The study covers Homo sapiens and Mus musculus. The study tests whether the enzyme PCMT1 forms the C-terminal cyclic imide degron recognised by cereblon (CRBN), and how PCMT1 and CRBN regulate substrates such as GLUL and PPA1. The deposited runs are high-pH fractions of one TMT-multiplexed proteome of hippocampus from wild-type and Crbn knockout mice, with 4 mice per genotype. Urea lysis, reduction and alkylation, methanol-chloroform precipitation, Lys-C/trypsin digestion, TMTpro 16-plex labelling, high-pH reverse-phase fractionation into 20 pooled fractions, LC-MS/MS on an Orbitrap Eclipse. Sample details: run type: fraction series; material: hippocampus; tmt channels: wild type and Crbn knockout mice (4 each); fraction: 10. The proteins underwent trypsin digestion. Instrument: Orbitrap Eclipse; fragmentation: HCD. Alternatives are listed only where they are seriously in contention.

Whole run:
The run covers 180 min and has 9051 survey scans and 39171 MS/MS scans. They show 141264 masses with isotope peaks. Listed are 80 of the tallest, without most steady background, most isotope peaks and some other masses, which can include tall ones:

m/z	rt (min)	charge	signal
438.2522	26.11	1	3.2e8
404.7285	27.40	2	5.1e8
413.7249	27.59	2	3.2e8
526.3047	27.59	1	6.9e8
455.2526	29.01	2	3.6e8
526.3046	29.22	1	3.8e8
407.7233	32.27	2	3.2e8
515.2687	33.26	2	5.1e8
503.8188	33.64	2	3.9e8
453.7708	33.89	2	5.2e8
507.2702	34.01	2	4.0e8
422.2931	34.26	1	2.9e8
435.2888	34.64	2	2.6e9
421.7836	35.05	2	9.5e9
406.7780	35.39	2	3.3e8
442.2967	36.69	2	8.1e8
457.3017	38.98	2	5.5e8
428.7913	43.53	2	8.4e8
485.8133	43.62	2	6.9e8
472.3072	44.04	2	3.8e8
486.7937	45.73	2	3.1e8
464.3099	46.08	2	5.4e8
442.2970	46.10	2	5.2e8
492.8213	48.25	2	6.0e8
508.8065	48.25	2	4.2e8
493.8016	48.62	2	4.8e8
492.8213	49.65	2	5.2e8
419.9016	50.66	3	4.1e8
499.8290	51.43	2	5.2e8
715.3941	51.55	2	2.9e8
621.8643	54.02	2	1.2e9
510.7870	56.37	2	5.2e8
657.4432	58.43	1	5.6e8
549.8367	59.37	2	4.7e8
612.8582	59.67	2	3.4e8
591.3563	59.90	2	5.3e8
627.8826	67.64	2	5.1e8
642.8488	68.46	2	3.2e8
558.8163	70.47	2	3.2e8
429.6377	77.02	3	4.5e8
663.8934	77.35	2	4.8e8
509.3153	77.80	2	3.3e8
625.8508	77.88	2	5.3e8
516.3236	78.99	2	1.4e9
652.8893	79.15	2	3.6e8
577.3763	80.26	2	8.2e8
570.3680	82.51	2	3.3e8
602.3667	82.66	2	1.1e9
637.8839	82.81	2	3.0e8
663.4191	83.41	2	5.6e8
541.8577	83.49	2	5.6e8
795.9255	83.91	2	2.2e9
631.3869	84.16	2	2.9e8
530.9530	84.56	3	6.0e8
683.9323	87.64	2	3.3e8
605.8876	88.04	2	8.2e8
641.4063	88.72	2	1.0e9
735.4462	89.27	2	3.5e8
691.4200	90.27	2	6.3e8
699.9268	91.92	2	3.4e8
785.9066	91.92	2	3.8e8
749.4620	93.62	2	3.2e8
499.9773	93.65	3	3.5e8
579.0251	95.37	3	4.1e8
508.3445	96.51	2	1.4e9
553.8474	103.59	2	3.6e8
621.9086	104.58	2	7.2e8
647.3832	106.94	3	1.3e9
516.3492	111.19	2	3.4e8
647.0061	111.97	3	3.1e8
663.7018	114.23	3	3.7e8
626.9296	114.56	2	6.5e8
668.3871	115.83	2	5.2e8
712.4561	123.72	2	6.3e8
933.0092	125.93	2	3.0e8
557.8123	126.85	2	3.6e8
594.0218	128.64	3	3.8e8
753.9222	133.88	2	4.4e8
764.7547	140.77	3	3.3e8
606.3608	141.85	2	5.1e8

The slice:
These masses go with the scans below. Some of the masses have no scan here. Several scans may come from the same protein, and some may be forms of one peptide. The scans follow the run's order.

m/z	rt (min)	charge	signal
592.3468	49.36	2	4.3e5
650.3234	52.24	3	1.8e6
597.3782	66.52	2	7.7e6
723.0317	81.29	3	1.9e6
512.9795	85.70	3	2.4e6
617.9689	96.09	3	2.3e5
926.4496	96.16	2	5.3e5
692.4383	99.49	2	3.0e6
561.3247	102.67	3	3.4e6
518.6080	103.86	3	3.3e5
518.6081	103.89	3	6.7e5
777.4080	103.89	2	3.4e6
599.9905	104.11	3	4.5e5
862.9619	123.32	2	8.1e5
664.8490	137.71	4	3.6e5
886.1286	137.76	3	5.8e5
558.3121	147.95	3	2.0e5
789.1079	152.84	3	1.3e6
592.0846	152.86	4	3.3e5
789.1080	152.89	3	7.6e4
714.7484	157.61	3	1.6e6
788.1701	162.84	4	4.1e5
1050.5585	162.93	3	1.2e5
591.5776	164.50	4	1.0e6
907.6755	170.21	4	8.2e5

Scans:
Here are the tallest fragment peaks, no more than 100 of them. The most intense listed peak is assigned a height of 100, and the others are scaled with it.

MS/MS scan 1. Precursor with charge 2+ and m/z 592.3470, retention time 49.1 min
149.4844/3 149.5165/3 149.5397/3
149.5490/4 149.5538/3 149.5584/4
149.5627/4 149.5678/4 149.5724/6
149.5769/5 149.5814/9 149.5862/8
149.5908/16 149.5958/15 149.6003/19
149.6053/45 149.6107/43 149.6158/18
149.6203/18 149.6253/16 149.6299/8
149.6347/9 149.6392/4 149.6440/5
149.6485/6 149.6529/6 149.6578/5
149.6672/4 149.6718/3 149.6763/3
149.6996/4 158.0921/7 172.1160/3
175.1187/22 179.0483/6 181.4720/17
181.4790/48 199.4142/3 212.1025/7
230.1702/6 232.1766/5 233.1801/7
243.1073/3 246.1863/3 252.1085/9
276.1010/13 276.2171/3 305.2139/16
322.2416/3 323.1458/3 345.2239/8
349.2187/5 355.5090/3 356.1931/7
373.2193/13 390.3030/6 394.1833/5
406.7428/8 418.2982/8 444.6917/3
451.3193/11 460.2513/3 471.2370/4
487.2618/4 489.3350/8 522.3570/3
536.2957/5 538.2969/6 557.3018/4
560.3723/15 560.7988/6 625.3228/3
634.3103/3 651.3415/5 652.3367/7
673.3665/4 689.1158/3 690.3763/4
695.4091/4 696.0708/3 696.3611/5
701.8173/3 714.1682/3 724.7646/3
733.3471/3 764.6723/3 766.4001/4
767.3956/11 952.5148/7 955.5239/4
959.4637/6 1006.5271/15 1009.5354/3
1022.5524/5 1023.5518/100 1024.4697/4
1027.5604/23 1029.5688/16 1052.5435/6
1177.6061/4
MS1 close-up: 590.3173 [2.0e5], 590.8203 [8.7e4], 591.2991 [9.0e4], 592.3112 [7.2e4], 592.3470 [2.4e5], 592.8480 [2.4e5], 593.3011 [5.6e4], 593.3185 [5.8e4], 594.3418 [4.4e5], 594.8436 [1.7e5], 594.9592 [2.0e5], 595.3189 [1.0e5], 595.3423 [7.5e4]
Peak annotations:
158.0921  y1-NH3
175.1187  y1
305.2139  cleaved tag
349.2187  b4²⁺
356.1931  y3-NH3
373.2193  y3
390.3030  a1
418.2982  b1
487.2618  y4
489.3350  b2
560.3723  b3
766.4001  y7
Peptide: [+304.2071]-IAAHNPTR
Confidence: 90%
Protein: Protein tweety homolog 2 (Ttyh2, Q3TH73)

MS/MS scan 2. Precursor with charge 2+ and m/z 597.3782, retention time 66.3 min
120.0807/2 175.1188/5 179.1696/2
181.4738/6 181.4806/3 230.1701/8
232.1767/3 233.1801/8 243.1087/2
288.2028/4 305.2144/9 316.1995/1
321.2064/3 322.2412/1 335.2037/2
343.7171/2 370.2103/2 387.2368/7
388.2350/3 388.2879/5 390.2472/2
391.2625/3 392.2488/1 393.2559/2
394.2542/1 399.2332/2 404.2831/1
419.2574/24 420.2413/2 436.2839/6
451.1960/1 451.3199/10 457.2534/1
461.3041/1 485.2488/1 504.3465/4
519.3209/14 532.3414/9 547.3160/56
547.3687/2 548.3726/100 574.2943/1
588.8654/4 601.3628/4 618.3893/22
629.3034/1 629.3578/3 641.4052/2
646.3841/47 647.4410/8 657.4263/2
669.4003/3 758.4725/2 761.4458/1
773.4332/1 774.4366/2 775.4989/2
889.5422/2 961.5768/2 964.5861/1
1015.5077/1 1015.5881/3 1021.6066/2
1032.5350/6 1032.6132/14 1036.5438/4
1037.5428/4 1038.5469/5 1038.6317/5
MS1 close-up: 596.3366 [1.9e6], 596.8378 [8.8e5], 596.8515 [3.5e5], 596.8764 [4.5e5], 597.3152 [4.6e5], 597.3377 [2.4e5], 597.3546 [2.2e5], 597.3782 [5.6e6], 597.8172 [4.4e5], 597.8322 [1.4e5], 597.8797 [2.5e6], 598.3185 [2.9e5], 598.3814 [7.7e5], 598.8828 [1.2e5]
Peak annotations:
305.2144  cleaved tag
391.2625  a2
419.2574  b2
451.3199  y1
519.3209  a4
547.3160  b4
548.3726  y2
588.8654  prec-NH3²⁺
618.3893  a5
646.3841  b5
647.4410  y3
758.4725  y5-NH3
775.4989  y5
Peptide: [+304.2071]-GGGAVPK[+304.2071]
Confidence: 80%
Other candidates: another sequence or form 20%
Protein: F-actin-uncapping protein LRRC16A (CARMIL1, Q5VZK9, Homo sapiens), if the peptide is right

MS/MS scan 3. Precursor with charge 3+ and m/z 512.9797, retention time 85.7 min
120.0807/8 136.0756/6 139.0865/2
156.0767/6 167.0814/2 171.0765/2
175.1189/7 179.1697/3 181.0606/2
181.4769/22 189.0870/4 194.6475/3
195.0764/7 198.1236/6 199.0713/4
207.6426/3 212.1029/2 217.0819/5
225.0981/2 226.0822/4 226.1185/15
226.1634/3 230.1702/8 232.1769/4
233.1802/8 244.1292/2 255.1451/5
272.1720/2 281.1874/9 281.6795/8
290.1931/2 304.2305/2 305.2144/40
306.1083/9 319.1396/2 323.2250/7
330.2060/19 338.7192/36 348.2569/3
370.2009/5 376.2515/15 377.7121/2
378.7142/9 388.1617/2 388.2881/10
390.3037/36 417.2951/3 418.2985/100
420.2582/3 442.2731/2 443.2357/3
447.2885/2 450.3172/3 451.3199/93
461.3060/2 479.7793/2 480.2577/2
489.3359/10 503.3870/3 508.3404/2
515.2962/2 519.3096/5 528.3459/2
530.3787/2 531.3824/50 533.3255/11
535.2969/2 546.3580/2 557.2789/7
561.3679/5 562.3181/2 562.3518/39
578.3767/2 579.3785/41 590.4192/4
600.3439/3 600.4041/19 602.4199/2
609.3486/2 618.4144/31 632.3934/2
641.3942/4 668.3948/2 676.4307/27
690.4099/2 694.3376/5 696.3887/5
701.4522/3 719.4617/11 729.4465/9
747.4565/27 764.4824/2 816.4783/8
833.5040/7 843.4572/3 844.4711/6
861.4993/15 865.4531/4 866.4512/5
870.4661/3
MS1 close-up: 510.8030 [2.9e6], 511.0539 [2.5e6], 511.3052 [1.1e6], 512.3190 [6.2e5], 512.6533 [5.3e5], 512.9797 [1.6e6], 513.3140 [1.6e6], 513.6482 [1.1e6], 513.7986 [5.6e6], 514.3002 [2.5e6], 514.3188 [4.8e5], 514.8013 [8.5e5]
Peak annotations:
189.0870  internal SE-CO
198.1236  internal PQ-CO
199.0713  internal SE-H2O
212.1029  internal NP
217.0819  internal SE
226.1185  internal PQ
226.1634  y1²⁺
281.6795  y2-NH3²⁺
290.1931  y2²⁺
305.2144  cleaved tag
330.2060  y3-NH3²⁺
338.7192  y3²⁺
390.3037  a1
418.2985  b1
451.3199  y1
503.3870  a2
531.3824  b2
561.3679  y2-H2O
562.3518  y2-NH3
579.3785  y2
590.4192  a3
600.4041  b3-H2O
618.4144  b3
676.4307  y3
719.4617  a4
729.4465  b4-H2O
747.4565  b4
833.5040  a5
844.4711  b5-NH3
861.4993  b5
Peptide: [+304.2071]-IISENPQK[+304.2071]
Confidence: 99%
Protein: Malonate--CoA ligase ACSF3, mitochondrial (Acsf3, Q3URE1)

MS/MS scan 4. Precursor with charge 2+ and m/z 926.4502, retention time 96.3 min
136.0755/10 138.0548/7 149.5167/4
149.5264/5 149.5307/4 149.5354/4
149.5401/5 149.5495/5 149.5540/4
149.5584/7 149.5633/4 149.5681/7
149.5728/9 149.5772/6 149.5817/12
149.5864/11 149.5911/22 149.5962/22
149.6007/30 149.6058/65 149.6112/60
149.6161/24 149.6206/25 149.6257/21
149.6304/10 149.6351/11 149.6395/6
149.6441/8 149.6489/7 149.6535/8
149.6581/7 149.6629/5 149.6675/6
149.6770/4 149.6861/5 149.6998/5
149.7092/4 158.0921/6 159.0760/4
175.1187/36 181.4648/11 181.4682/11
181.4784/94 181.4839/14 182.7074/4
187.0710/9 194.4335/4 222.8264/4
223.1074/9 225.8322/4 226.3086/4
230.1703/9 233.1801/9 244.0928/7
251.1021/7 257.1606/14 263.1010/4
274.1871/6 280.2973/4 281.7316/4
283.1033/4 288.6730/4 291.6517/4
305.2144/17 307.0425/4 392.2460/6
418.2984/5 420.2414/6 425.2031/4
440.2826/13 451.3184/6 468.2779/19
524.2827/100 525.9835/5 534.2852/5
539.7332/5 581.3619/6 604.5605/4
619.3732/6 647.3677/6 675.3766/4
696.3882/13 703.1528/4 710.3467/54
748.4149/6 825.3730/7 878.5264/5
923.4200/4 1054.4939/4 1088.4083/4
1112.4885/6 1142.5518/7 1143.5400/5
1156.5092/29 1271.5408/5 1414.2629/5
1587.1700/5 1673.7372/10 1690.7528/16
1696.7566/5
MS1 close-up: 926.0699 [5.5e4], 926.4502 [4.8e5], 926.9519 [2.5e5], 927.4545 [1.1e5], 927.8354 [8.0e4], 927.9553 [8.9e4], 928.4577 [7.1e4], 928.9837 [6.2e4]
Peak annotations:
136.0755  imm. Y
158.0921  y1-NH3
175.1187  y1
257.1606  y2-NH3
274.1871  y2
305.2144  cleaved tag
440.2826  a1
468.2779  b1
524.2827  y4
581.3619  b2
696.3882  b3
710.3467  y6
825.3730  y7
1142.5518  b7
1156.5092  y10
1271.5408  y11
Peptide: [+304.2071]-YLDTTEDADSYVR
Confidence: 99%
Protein: Sprouty-related, EVH1 domain-containing protein 2 (Spred2, Q924S7)

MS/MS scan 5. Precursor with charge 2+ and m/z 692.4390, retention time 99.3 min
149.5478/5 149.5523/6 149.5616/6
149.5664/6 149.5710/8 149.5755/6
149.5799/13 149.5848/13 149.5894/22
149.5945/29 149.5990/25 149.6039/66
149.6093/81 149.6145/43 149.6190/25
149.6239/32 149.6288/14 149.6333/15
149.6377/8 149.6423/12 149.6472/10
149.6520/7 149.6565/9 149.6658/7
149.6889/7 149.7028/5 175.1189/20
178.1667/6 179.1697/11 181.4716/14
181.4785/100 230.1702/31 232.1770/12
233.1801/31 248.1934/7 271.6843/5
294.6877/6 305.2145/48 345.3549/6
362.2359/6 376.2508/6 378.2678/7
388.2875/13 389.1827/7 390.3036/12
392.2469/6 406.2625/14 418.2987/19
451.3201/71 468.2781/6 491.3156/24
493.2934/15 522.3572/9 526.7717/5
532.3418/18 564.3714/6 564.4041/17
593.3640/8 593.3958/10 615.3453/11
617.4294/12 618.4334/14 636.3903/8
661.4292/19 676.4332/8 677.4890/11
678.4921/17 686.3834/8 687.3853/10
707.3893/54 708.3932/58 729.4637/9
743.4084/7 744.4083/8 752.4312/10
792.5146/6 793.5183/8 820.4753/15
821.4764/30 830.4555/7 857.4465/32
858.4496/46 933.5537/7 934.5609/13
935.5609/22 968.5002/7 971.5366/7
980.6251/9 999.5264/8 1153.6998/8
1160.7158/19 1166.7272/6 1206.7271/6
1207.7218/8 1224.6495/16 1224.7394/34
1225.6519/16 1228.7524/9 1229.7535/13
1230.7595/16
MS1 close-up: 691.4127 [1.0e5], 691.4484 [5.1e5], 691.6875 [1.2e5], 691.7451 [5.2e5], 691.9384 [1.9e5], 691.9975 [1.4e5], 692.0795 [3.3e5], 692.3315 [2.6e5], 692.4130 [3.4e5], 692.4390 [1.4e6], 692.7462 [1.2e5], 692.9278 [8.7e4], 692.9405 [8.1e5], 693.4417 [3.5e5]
Peak annotations:
305.2145  cleaved tag
378.2678  a1
406.2625  b1
451.3201  y1
493.2934  b2
564.3714  a3
564.4041  y2
677.4890  y3
707.3893  b4
792.5146  y4
820.4753  b5
933.5537  b6
Peptide: [+304.2071]-TSVDIIK[+304.2071]
Confidence: 75%
Other candidates: [+304.2071]-TSVDILK[+304.2071] 5%; another sequence or form 20%
Mass alone cannot separate the I and L versions.
Protein: Malonate--CoA ligase ACSF3, mitochondrial (Acsf3, Q3URE1) (or a close relative), if the peptide is right

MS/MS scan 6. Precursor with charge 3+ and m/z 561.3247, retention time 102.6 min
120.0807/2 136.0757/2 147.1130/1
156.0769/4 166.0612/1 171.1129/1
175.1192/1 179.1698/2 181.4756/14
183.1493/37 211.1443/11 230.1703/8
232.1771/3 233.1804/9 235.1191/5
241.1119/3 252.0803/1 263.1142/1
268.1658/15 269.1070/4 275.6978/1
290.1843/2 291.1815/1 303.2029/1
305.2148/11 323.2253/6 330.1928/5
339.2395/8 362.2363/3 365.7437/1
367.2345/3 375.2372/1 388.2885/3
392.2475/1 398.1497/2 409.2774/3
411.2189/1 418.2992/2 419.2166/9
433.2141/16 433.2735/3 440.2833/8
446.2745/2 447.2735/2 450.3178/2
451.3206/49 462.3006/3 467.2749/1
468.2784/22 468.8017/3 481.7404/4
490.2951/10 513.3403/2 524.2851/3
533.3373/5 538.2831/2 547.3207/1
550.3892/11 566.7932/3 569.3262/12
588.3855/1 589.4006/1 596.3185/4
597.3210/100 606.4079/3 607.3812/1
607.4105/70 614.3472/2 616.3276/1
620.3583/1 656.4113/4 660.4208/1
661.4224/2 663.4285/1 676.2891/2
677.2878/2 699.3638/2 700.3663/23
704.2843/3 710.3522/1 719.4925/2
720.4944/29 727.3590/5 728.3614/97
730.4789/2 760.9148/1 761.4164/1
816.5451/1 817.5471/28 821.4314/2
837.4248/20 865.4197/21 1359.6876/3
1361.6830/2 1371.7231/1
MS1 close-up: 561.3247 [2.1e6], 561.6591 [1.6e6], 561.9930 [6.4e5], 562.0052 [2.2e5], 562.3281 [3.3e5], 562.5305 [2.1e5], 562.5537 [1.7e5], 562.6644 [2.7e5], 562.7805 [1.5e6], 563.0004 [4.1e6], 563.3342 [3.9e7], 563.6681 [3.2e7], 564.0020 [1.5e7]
Peak annotations:
136.0757  imm. Y
171.1129  internal LG
183.1493  internal PL-CO
211.1443  internal PL
235.1191  internal HP
241.1119  internal MH-CO
268.1658  internal PLG
269.1070  internal MH
275.6978  y2²⁺
305.2148  cleaved tag
367.2345  internal PLGV
398.1497  internal EMH
409.2774  y5²⁺
433.2141  b4²⁺
440.2833  a1
451.3206  y1
468.2784  b1
481.7404  b5²⁺
538.2831  b6²⁺
550.3892  y2
566.7932  b7²⁺
569.3262  a2
589.4006  y3-H2O
597.3210  b2
607.4105  y3
616.3276  b8²⁺
700.3663  a3
710.3522  b3-H2O
720.4944  y4
728.3614  b3
817.5471  y5
837.4248  a4
865.4197  b4
Peptide: [+304.2071]-YEMHPLGVK[+304.2071]
Confidence: 99%
Protein: D-beta-hydroxybutyrate dehydrogenase, mitochondrial (Bdh1, Q80XN0)

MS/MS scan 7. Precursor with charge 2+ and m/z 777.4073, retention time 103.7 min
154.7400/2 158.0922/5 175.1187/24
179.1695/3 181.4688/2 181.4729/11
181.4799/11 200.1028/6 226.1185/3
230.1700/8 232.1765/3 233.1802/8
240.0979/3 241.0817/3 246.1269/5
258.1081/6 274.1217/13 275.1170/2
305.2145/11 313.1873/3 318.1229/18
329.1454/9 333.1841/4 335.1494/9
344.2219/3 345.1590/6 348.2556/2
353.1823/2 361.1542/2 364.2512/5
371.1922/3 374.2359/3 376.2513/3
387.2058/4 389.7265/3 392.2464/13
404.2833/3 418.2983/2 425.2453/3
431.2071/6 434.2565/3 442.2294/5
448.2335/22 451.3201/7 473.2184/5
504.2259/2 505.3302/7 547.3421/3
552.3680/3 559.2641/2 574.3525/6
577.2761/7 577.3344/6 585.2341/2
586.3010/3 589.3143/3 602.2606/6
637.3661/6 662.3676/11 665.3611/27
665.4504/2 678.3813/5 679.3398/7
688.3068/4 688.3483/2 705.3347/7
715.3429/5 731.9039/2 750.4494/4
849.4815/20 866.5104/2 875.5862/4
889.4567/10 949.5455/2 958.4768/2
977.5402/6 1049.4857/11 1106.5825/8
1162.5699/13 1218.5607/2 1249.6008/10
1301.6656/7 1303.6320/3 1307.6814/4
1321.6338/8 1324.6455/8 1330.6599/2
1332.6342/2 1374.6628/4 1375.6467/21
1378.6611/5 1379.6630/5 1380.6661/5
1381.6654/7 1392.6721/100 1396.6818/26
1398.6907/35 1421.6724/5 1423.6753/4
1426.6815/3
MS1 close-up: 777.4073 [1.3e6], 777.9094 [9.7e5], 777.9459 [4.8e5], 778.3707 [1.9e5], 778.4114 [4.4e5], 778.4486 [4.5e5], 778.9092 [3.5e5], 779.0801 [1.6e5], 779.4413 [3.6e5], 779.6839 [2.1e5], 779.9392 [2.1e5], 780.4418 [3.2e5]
Peak annotations:
158.0922  y1-NH3
175.1187  y1
305.2145  cleaved tag
313.1873  internal LAQ
318.1229  y2-NH3
329.1454  internal AQE
335.1494  y2
345.1590  internal C[+57.0215]LA
353.1823  internal QEI-H2O
364.2512  a1
371.1922  internal QEI
387.2058  internal LC[+57.0215]L
392.2464  b1
431.2071  y3-NH3
442.2294  internal LAQE
448.2335  y3
473.2184  internal C[+57.0215]LAQ
505.3302  b2
559.2641  y4-H2O
577.2761  y4
637.3661  a3
665.3611  b3
688.3068  y5-NH3
705.3347  y5
849.4815  b5
889.4567  y7
949.5455  a6
977.5402  b6
1049.4857  y8
1106.5825  b7
1162.5699  y9
Peptide: [+304.2071]-SLC[+57.0215]LAQEIC[+57.0215]R
Confidence: 99%
Protein: Malonate--CoA ligase ACSF3, mitochondrial (Acsf3, Q3URE1)

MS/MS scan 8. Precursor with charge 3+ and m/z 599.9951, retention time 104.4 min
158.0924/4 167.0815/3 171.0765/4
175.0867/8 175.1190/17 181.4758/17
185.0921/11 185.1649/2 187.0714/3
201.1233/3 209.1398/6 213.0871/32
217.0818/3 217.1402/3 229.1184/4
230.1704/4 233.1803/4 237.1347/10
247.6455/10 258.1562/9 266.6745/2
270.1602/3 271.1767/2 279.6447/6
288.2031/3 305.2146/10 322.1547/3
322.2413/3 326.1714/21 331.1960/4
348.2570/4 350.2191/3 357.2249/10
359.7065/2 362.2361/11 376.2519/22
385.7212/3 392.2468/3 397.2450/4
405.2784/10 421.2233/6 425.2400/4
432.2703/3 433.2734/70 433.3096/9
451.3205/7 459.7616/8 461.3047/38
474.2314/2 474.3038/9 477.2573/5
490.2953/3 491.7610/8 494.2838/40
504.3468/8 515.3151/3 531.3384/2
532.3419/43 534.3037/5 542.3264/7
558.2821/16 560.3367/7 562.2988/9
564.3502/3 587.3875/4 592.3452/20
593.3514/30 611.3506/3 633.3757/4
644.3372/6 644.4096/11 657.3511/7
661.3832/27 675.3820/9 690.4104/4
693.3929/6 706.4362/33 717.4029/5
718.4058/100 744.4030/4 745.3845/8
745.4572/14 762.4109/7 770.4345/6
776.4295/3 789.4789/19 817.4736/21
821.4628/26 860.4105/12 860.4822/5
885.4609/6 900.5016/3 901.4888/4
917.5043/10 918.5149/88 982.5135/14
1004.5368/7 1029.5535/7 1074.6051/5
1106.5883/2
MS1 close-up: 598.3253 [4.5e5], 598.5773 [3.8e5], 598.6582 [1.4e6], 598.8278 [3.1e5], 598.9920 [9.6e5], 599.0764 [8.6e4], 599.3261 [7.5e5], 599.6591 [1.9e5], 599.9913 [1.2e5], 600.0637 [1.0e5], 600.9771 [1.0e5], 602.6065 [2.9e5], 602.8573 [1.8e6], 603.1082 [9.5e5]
Peak annotations:
158.0924  y1-NH3
175.1190  y1
271.1767  y2-NH3
288.2031  y2
305.2146  cleaved tag
362.2361  b1
433.3096  a2
461.3047  b2
474.3038  y4
564.3502  a3
587.3875  y5
592.3452  b3
644.4096  y6
675.3820  b4-H2O
693.3929  b4
745.4572  y7
776.4295  b5-H2O
860.4822  y8
917.5043  y9
1004.5368  y10
Peptide: [+304.2071]-GVMTTSGDTGLSVIR
Confidence: 99%
Protein: Nuclear pore membrane glycoprotein 210 (Nup210, Q9QY81)
Likely interfering peptide: [+304.2071]-QVEGVPDLVHVM[+15.9949]R (3+), giving y2 322.1547, y3 421.2233, b2 532.3419, y4 558.2821, y5 657.3511, b3 661.3832, b4 718.4058, y6 770.4345, b5 817.4736, y7 885.4609, y8 982.5135, b7 1029.5535

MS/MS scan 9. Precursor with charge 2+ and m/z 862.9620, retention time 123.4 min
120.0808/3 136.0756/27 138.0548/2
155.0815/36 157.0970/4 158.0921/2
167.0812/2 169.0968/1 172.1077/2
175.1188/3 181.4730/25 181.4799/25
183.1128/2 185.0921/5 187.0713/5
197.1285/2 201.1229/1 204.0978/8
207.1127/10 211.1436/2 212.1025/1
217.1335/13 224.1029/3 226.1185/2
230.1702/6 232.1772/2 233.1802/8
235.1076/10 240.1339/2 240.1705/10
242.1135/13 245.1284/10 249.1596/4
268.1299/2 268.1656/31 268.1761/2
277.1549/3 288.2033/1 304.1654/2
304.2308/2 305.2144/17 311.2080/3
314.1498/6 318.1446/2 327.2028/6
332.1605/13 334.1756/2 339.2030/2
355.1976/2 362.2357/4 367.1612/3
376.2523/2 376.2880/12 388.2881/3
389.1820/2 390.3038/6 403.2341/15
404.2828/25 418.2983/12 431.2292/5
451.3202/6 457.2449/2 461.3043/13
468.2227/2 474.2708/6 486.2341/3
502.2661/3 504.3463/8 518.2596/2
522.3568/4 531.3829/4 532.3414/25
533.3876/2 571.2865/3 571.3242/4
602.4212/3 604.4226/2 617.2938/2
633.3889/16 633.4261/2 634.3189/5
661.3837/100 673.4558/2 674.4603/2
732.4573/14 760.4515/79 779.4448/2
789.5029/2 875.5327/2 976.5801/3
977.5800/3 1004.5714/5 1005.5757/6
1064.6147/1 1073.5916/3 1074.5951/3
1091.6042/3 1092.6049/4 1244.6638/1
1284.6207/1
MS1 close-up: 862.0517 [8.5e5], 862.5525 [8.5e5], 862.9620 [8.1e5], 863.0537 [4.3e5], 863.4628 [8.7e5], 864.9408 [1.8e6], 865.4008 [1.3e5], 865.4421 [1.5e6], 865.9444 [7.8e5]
Peak annotations:
120.0808  imm. F
136.0756  imm. Y
155.0815  internal PG
157.0970  internal SP-CO
167.0812  internal SP-H2O
185.0921  internal SP
187.0713  y2-NH3
197.1285  internal VP
204.0978  y2
207.1127  internal FS-CO
217.1335  internal PF-CO
224.1029  internal SPG-H2O
235.1076  internal FS
242.1135  internal SPG
245.1284  internal PF
249.1596  internal LY-CO
268.1656  internal PGL
277.1549  internal LY
305.2144  cleaved tag
314.1498  internal PFS-H2O
332.1605  internal PFS
334.1756  internal GLY
355.1976  internal SPGL
367.1612  y3
376.2880  a1
389.1820  internal FSPG
404.2828  b1
431.2292  internal VPFS
461.3043  b2
486.2341  internal PFSPG
502.2661  internal PGLYA
504.3463  a3
532.3414  b3
617.2938  y6-NH3
633.3889  a4
634.3189  y6
661.3837  b4
732.4573  a5
760.4515  b5
976.5801  a7
1004.5714  b7
1005.5757  b7 iso1
1073.5916  b8-H2O
1074.5951  b8-H2O iso1
1091.6042  b8
1092.6049  b8 iso1
Peptide: [+304.2071]-VGAEVPFSPGLYAN
Confidence: 99%
Protein: Nuclear pore membrane glycoprotein 210 (Nup210, Q9QY81)

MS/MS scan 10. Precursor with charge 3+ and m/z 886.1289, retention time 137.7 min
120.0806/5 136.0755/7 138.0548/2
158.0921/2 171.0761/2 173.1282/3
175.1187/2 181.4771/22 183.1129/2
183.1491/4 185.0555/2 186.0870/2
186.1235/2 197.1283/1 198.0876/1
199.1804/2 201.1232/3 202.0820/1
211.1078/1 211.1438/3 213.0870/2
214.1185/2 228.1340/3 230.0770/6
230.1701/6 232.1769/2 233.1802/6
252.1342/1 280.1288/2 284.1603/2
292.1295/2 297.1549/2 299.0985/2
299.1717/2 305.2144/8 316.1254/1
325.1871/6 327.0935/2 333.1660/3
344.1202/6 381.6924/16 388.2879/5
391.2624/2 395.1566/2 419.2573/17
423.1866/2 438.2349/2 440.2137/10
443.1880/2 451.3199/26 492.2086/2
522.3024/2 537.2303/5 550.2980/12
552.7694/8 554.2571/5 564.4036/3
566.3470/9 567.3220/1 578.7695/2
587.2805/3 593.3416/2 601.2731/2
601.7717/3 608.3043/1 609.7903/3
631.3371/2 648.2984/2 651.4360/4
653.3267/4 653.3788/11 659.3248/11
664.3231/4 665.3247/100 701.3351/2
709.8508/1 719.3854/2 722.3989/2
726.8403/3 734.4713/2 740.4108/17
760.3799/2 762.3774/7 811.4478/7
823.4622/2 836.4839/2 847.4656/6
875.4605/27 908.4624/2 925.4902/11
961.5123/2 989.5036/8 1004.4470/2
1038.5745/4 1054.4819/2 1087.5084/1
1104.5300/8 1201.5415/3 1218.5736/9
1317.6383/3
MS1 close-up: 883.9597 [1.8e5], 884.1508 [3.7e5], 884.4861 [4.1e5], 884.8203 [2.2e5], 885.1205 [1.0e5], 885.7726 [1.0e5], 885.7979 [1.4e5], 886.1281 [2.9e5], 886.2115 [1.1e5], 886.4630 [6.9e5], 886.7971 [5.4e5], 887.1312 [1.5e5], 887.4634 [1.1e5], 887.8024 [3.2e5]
Peak annotations:
158.0921  internal NA-CO
173.1282  internal VT-CO
183.1129  internal VT-H2O
183.1491  internal PL-CO
186.0870  internal NA
186.1235  internal NV-CO
201.1232  internal VT
202.0820  internal ND-CO
211.1438  internal PL
213.0870  internal DP
214.1185  internal NV
228.1340  internal LN
230.0770  internal ND
299.1717  internal LNA
305.2144  cleaved tag
325.1871  internal PLN
344.1202  internal NDN
391.2624  a1
419.2573  b1
440.2137  internal DPLN
443.1880  internal NDNV
451.3199  y1
522.3024  a2
550.2980  b2
554.2571  internal PLNDN
566.3470  y2
567.3220  y8-H2O²⁺
648.2984  b3-NH3
653.3267  internal PLNDNV
653.3788  y3
665.3247  b3
722.3989  y4-H2O
740.4108  y4
762.3774  b4
811.4478  y5
847.4656  a5
875.4605  b5
908.4624  y6-NH3
925.4902  y6
961.5123  a6
989.5036  b6
1038.5745  y7
1087.5084  b7-NH3
1104.5300  b7
1201.5415  b8-NH3
1218.5736  b8
1317.6383  b9
Peptide: [+304.2071]-NMDPLNDNVTSLLNASSDK[+304.2071]
Confidence: 99%
Protein: Myosin-11 (Myh11, O08638)

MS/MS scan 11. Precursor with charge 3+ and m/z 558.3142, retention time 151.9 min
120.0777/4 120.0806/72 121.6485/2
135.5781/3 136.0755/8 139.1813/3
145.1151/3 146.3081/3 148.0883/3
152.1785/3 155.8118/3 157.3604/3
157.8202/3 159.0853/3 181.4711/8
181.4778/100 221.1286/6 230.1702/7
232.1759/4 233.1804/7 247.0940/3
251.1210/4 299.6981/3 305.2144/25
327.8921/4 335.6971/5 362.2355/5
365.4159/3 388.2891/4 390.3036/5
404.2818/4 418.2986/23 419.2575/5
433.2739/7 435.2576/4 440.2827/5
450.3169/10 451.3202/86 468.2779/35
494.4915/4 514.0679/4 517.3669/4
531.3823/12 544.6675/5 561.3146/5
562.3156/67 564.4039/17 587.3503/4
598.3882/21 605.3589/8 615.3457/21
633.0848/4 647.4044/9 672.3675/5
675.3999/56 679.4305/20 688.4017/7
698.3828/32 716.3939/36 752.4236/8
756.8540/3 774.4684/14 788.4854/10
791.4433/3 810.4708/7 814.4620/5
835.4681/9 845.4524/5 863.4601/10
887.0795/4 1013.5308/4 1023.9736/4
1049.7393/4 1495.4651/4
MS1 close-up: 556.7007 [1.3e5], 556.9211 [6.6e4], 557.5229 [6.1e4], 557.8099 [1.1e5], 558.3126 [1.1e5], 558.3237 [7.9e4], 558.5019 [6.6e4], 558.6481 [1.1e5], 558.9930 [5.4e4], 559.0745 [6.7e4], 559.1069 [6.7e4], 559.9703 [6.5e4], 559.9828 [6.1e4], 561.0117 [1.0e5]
Peak annotations:
120.0806  imm. F
136.0755  imm. Y
305.2144  cleaved tag
440.2827  a1
451.3202  y1
468.2779  b1
564.4039  y2
587.3503  a2
615.3457  b2
679.4305  y3
688.4017  a3
698.3828  b3-H2O
716.3939  b3
810.4708  y4
835.4681  a4
845.4524  b4-H2O
863.4601  b4
Peptide: [+304.2071]-YFTFMDLK[+304.2071]
Confidence: 99%
Protein: Nuclear pore membrane glycoprotein 210 (Nup210, Q9QY81)

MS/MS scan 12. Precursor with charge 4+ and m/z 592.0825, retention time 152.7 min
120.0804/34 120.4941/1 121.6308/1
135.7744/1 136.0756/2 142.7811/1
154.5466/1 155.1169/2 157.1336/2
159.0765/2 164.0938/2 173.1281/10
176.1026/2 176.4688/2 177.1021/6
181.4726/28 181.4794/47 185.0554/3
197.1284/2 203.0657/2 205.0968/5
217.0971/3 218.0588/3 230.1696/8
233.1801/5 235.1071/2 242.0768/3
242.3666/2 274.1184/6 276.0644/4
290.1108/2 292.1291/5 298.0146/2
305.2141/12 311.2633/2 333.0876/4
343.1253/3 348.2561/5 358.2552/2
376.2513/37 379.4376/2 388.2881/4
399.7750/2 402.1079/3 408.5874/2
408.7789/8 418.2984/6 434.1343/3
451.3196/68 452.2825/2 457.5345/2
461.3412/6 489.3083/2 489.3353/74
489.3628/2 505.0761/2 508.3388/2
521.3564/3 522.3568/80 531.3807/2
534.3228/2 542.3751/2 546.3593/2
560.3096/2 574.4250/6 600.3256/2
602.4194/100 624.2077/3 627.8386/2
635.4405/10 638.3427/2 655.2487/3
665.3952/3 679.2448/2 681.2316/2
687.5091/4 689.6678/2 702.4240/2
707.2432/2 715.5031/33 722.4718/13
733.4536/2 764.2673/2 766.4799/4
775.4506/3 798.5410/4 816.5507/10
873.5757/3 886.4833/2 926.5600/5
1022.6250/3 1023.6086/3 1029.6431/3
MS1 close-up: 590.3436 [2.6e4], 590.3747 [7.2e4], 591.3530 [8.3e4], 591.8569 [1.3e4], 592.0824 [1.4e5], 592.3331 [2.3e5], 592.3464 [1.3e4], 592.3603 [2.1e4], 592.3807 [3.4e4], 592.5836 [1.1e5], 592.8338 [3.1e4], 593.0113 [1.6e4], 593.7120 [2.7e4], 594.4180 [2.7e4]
Peak annotations:
120.0804  imm. F
159.0765  internal TG
177.1021  internal GF-CO
185.0554  internal DS-H2O
203.0657  internal DS
205.0968  internal GF
217.0971  internal FS-H2O
218.0588  internal GC[+57.0215]
235.1071  internal FS
274.1184  internal SGF-H2O
276.0644  internal C[+57.0215]D
292.1291  internal SGF
305.2141  cleaved tag
333.0876  internal GC[+57.0215]D
348.2561  a1
376.2513  b1
434.1343  internal TGC[+57.0215]D
451.3196  y1
461.3412  a2
489.3353  b2
522.3568  y2
574.4250  a3
602.4194  b3
635.4405  y3
687.5091  a4
715.5031  b4
722.4718  y4
798.5410  b5-H2O
816.5507  b5
873.5757  b6
926.5600  y6
Peptide: [+304.2071]-AILITGC[+57.0215]DSGFGFSLAK[+304.2071]
Confidence: 99%
Protein: D-beta-hydroxybutyrate dehydrogenase, mitochondrial (Bdh1, Q80XN0)

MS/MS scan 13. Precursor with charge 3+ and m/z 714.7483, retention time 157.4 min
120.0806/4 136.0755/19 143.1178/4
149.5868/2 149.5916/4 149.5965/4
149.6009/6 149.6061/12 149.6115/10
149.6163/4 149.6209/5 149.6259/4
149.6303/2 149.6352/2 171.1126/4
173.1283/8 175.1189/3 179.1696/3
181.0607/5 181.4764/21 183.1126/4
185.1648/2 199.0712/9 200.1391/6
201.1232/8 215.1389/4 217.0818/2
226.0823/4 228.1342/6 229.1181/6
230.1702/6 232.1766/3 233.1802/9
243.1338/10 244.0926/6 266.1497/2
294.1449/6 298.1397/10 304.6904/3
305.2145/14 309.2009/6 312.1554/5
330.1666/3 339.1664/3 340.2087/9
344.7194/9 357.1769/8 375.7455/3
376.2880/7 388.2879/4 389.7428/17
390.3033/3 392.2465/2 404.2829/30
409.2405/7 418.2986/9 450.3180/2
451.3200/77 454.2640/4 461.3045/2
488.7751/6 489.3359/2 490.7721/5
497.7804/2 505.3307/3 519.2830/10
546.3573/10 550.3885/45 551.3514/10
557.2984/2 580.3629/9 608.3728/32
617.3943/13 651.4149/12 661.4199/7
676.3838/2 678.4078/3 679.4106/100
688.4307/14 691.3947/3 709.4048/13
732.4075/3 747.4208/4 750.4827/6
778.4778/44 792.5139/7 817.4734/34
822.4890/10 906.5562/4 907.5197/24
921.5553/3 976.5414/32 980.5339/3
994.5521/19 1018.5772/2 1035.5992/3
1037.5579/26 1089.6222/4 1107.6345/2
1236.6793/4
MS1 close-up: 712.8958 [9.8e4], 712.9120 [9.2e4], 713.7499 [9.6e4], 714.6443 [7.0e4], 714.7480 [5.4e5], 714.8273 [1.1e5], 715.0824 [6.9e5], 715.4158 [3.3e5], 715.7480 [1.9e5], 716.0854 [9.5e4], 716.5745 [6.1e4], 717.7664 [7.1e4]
Peak annotations:
120.0806  imm. F
143.1178  internal AV-CO
171.1126  internal AV
173.1283  internal SL-CO
183.1126  internal SL-H2O
199.0712  internal ES-H2O
200.1391  internal NL-CO
201.1232  internal SL
215.1389  internal LE-CO
217.0818  internal ES
226.0823  internal EN-H2O
228.1342  internal NL
229.1181  internal VE
243.1338  internal LE
244.0926  internal EN
305.2145  cleaved tag
312.1554  internal ESL-H2O
330.1666  internal ESL
339.1664  internal LEN-H2O
357.1769  internal LEN
376.2880  a1
404.2829  b1
451.3200  y1
550.3885  y2
551.3514  b2
608.3728  b3
651.4149  a4
661.4199  y3-H2O
679.4106  b4
750.4827  a5
778.4778  b5
792.5139  y4
906.5562  y5
907.5197  b6
976.5414  b7-H2O
994.5521  b7
1018.5772  y6-NH3
1035.5992  y6
1089.6222  b8-H2O
1107.6345  b8
1236.6793  b9
Peptide: [+304.2071]-VFGAVESLENLEVK[+304.2071]
Confidence: 99%
Protein: Nuclear pore membrane glycoprotein 210 (Nup210, Q9QY81)

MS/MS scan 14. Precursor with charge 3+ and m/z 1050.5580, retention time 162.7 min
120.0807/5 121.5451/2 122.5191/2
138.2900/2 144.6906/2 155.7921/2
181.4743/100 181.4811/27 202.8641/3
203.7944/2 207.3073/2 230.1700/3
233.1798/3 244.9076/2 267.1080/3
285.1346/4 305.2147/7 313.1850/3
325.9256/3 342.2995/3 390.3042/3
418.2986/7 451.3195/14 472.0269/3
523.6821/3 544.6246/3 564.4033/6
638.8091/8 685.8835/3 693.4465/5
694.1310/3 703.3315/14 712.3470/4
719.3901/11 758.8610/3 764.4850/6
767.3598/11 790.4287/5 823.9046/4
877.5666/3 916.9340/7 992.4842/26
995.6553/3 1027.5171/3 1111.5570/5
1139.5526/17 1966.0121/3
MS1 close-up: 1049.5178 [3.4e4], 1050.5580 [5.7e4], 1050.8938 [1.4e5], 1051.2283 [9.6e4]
Peak annotations:
120.0807  imm. F
267.1080  internal HE
285.1346  internal FH
305.2147  cleaved tag
313.1850  internal QIA
390.3042  a1
418.2986  b1
451.3195  y1
564.4033  y2
638.8091  b9²⁺
693.4465  y3
703.3315  b10²⁺
719.3901  b4
764.4850  y4
767.3598  b11²⁺
790.4287  b5
823.9046  b12²⁺
877.5666  y5
916.9340  b14²⁺
992.4842  b7
1111.5570  a8
1139.5526  b8
Peptide: [+304.2071]-LEGDASDFHEQIADLQAQIAELK[+304.2071]
Confidence: 99%
Protein: Myosin-11 (Myh11, O08638)

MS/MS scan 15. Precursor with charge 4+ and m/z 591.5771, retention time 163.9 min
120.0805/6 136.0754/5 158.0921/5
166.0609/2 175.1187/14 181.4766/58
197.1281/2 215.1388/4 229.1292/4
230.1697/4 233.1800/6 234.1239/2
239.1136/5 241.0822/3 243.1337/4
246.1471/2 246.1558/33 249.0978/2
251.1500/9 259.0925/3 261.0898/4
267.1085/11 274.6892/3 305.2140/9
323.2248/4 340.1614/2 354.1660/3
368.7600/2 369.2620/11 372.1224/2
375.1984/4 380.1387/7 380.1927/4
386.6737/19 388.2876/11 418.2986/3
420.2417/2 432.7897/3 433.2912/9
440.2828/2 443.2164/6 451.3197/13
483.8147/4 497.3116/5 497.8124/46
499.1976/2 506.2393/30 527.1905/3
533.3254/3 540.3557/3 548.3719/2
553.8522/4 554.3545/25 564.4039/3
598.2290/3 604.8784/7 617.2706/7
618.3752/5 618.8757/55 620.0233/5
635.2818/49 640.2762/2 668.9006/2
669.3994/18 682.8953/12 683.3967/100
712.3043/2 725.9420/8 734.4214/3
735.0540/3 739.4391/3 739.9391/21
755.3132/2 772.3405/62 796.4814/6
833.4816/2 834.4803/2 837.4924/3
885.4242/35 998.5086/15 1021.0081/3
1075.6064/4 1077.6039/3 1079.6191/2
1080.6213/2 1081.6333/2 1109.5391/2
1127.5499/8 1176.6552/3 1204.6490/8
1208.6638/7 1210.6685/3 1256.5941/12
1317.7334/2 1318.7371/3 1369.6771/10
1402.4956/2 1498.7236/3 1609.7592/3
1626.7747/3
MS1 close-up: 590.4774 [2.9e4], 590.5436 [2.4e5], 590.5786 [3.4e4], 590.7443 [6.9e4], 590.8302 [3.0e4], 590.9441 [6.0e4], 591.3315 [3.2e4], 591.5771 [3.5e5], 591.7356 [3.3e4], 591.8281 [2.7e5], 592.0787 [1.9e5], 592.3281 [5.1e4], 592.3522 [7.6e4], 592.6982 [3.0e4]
Peak annotations:
158.0921  y1-NH3
175.1187  y1
215.1388  internal EL-CO
229.1292  y2-NH3
239.1136  internal HE-CO
241.0822  internal EE-H2O
243.1337  internal EL
246.1558  y2
249.0978  internal HE-H2O
251.1500  internal LH
259.0925  internal EE
261.0898  internal EM
267.1085  internal HE
305.2140  cleaved tag
369.2620  b1²⁺
375.1984  y3
380.1927  internal LHE
386.6737  y6²⁺
433.2912  b2²⁺
443.2164  y7²⁺
497.8124  b3²⁺
506.2393  y4
527.1905  internal HEME
554.3545  b4²⁺
617.2706  y5-H2O
618.8757  b5²⁺
620.0233  b10³⁺
635.2818  y5
683.3967  b6²⁺
739.9391  b7²⁺
755.3132  y6-NH3
772.3405  y6
796.4814  b8²⁺
885.4242  y7
998.5086  y8
1109.5391  y9-H2O
1127.5499  y9
1256.5941  y10
1369.6771  y11
1498.7236  y12
1609.7592  y13-NH3
1626.7747  y13
Peptide: [+304.2071]-K[+304.2071]QELEEILHEMEAR
Confidence: 99%
Protein: Myosin-11 (Myh11, O08638)

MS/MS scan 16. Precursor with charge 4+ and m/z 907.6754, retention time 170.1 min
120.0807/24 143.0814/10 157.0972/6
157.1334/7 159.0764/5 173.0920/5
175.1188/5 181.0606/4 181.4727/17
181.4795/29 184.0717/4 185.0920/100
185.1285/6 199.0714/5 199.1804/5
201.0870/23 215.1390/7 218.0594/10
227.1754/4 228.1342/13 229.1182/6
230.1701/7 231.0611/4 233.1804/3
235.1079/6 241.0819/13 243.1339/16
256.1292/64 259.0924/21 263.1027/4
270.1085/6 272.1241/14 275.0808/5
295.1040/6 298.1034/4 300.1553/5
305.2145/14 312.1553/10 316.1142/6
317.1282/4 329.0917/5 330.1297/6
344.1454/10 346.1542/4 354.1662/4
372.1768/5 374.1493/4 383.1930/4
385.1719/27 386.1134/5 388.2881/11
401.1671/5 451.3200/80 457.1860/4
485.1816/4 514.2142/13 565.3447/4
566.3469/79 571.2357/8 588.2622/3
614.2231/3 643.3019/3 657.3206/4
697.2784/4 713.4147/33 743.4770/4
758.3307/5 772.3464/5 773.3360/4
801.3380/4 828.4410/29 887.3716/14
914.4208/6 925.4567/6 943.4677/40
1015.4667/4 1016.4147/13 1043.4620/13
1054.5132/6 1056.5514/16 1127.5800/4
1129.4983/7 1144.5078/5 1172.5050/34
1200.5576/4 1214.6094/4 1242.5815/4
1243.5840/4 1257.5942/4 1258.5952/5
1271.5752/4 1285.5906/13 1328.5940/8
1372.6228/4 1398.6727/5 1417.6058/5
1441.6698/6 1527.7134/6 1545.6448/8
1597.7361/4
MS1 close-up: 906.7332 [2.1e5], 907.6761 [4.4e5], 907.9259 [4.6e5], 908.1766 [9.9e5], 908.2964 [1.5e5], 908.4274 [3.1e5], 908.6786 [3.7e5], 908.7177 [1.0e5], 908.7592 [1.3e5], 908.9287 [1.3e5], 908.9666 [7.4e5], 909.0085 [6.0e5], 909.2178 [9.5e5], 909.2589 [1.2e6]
Peak annotations:
120.0807  imm. F
143.0814  internal AA
157.0972  a2
157.1334  internal AL-CO
159.0764  internal SA
173.0920  internal AE-CO
185.0920  b2
185.1285  internal AL
199.1804  internal LL-CO
201.0870  internal AE
215.1390  internal EL-CO
218.0594  internal GC[+57.0215]
227.1754  internal LL
228.1342  a3
229.1182  internal VE
231.0611  internal DD
235.1079  internal DF-CO
241.0819  internal EE-H2O
243.1339  internal EL
256.1292  b3
259.0924  internal EE
263.1027  internal DF
272.1241  internal AAE
275.0808  internal GC[+57.0215]G
298.1034  internal EEG-H2O
300.1553  internal ALD
305.2145  cleaved tag
316.1142  internal EEG
317.1282  internal C[+57.0215]GV
330.1297  internal AEE
344.1454  internal VED
354.1662  internal ELE-H2O
372.1768  internal ELE
374.1493  internal GC[+57.0215]GV
385.1719  b4
401.1671  internal AAEE
451.3200  y1
514.2142  b5
566.3469  y2
571.2357  b6
713.4147  y3
828.4410  y4
925.4567  y5-H2O
943.4677  y5
1056.5514  y6
1127.5800  y7
Peptide: [+42.0106]-AAAEEGC[+57.0215]GVGVEDDRELEELLESALDDFDK[+304.2071]
Confidence: 99%
Protein: Peroxisomal biogenesis factor 19 (Pex19, Q8VCI5)

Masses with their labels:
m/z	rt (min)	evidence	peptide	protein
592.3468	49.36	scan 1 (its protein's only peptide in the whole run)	[+304.2071]-IAAHNPTR	Ttyh2 (rests on one peptide)
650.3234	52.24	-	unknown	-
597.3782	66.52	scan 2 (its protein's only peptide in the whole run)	[+304.2071]-GGGAVPK[+304.2071] (uncertain)	CARMIL1, if the peptide is right (rests on one peptide)
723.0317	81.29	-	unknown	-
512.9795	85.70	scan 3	[+304.2071]-IISENPQK[+304.2071]	Acsf3
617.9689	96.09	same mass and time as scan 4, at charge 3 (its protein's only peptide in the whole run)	[+304.2071]-YLDTTEDADSYVR	Spred2 (rests on one peptide)
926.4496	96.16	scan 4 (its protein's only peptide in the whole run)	[+304.2071]-YLDTTEDADSYVR	Spred2 (rests on one peptide)
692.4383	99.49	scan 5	[+304.2071]-TSVDIIK[+304.2071] (uncertain)	Acsf3 (or a close relative), if the peptide is right
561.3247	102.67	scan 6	[+304.2071]-YEMHPLGVK[+304.2071]	Bdh1
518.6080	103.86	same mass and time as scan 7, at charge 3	[+304.2071]-SLC[+57.0215]LAQEIC[+57.0215]R	Acsf3
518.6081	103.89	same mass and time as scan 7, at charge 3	[+304.2071]-SLC[+57.0215]LAQEIC[+57.0215]R	Acsf3
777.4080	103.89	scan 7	[+304.2071]-SLC[+57.0215]LAQEIC[+57.0215]R	Acsf3
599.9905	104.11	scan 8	[+304.2071]-GVMTTSGDTGLSVIR	Nup210
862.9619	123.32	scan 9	[+304.2071]-VGAEVPFSPGLYAN	Nup210
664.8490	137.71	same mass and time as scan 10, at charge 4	[+304.2071]-NMDPLNDNVTSLLNASSDK[+304.2071]	Myh11
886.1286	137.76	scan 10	[+304.2071]-NMDPLNDNVTSLLNASSDK[+304.2071]	Myh11
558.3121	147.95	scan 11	[+304.2071]-YFTFMDLK[+304.2071]	Nup210
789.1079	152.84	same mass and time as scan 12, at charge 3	[+304.2071]-AILITGC[+57.0215]DSGFGFSLAK[+304.2071]	Bdh1
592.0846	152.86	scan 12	[+304.2071]-AILITGC[+57.0215]DSGFGFSLAK[+304.2071]	Bdh1
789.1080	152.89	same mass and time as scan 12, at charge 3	[+304.2071]-AILITGC[+57.0215]DSGFGFSLAK[+304.2071]	Bdh1
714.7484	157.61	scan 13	[+304.2071]-VFGAVESLENLEVK[+304.2071]	Nup210
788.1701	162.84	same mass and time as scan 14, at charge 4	[+304.2071]-LEGDASDFHEQIADLQAQIAELK[+304.2071]	Myh11
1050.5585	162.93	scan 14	[+304.2071]-LEGDASDFHEQIADLQAQIAELK[+304.2071]	Myh11
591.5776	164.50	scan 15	[+304.2071]-K[+304.2071]QELEEILHEMEAR	Myh11
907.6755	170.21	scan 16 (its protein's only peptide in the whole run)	[+42.0106]-AAAEEGC[+57.0215]GVGVEDDRELEELLESALDDFDK[+304.2071]	Pex19 (rests on one peptide)

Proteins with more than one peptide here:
- Scans 3 and 7: 2 peptides of Malonate--CoA ligase ACSF3, mitochondrial (Acsf3, Q3URE1). These scans cover residues 75-84 and 388-395 of its 583 residues. Scan 5 may belong here too.
- Scans 6 and 12: 2 peptides of D-beta-hydroxybutyrate dehydrogenase, mitochondrial (Bdh1, Q80XN0). These scans cover residues 57-73 and 224-232 of its 343 residues.
- Scans 8, 9, 11 and 13: 4 peptides of Nuclear pore membrane glycoprotein 210 (Nup210, Q9QY81). These scans cover residues 501-515, 1013-1020, 1681-1694 and 1711-1724 of its 1886 residues.
- Scans 10, 14 and 15: 3 peptides of Myosin-11 (Myh11, O08638). These scans cover residues 595-613, 917-930 and 1060-1082 of its 1972 residues.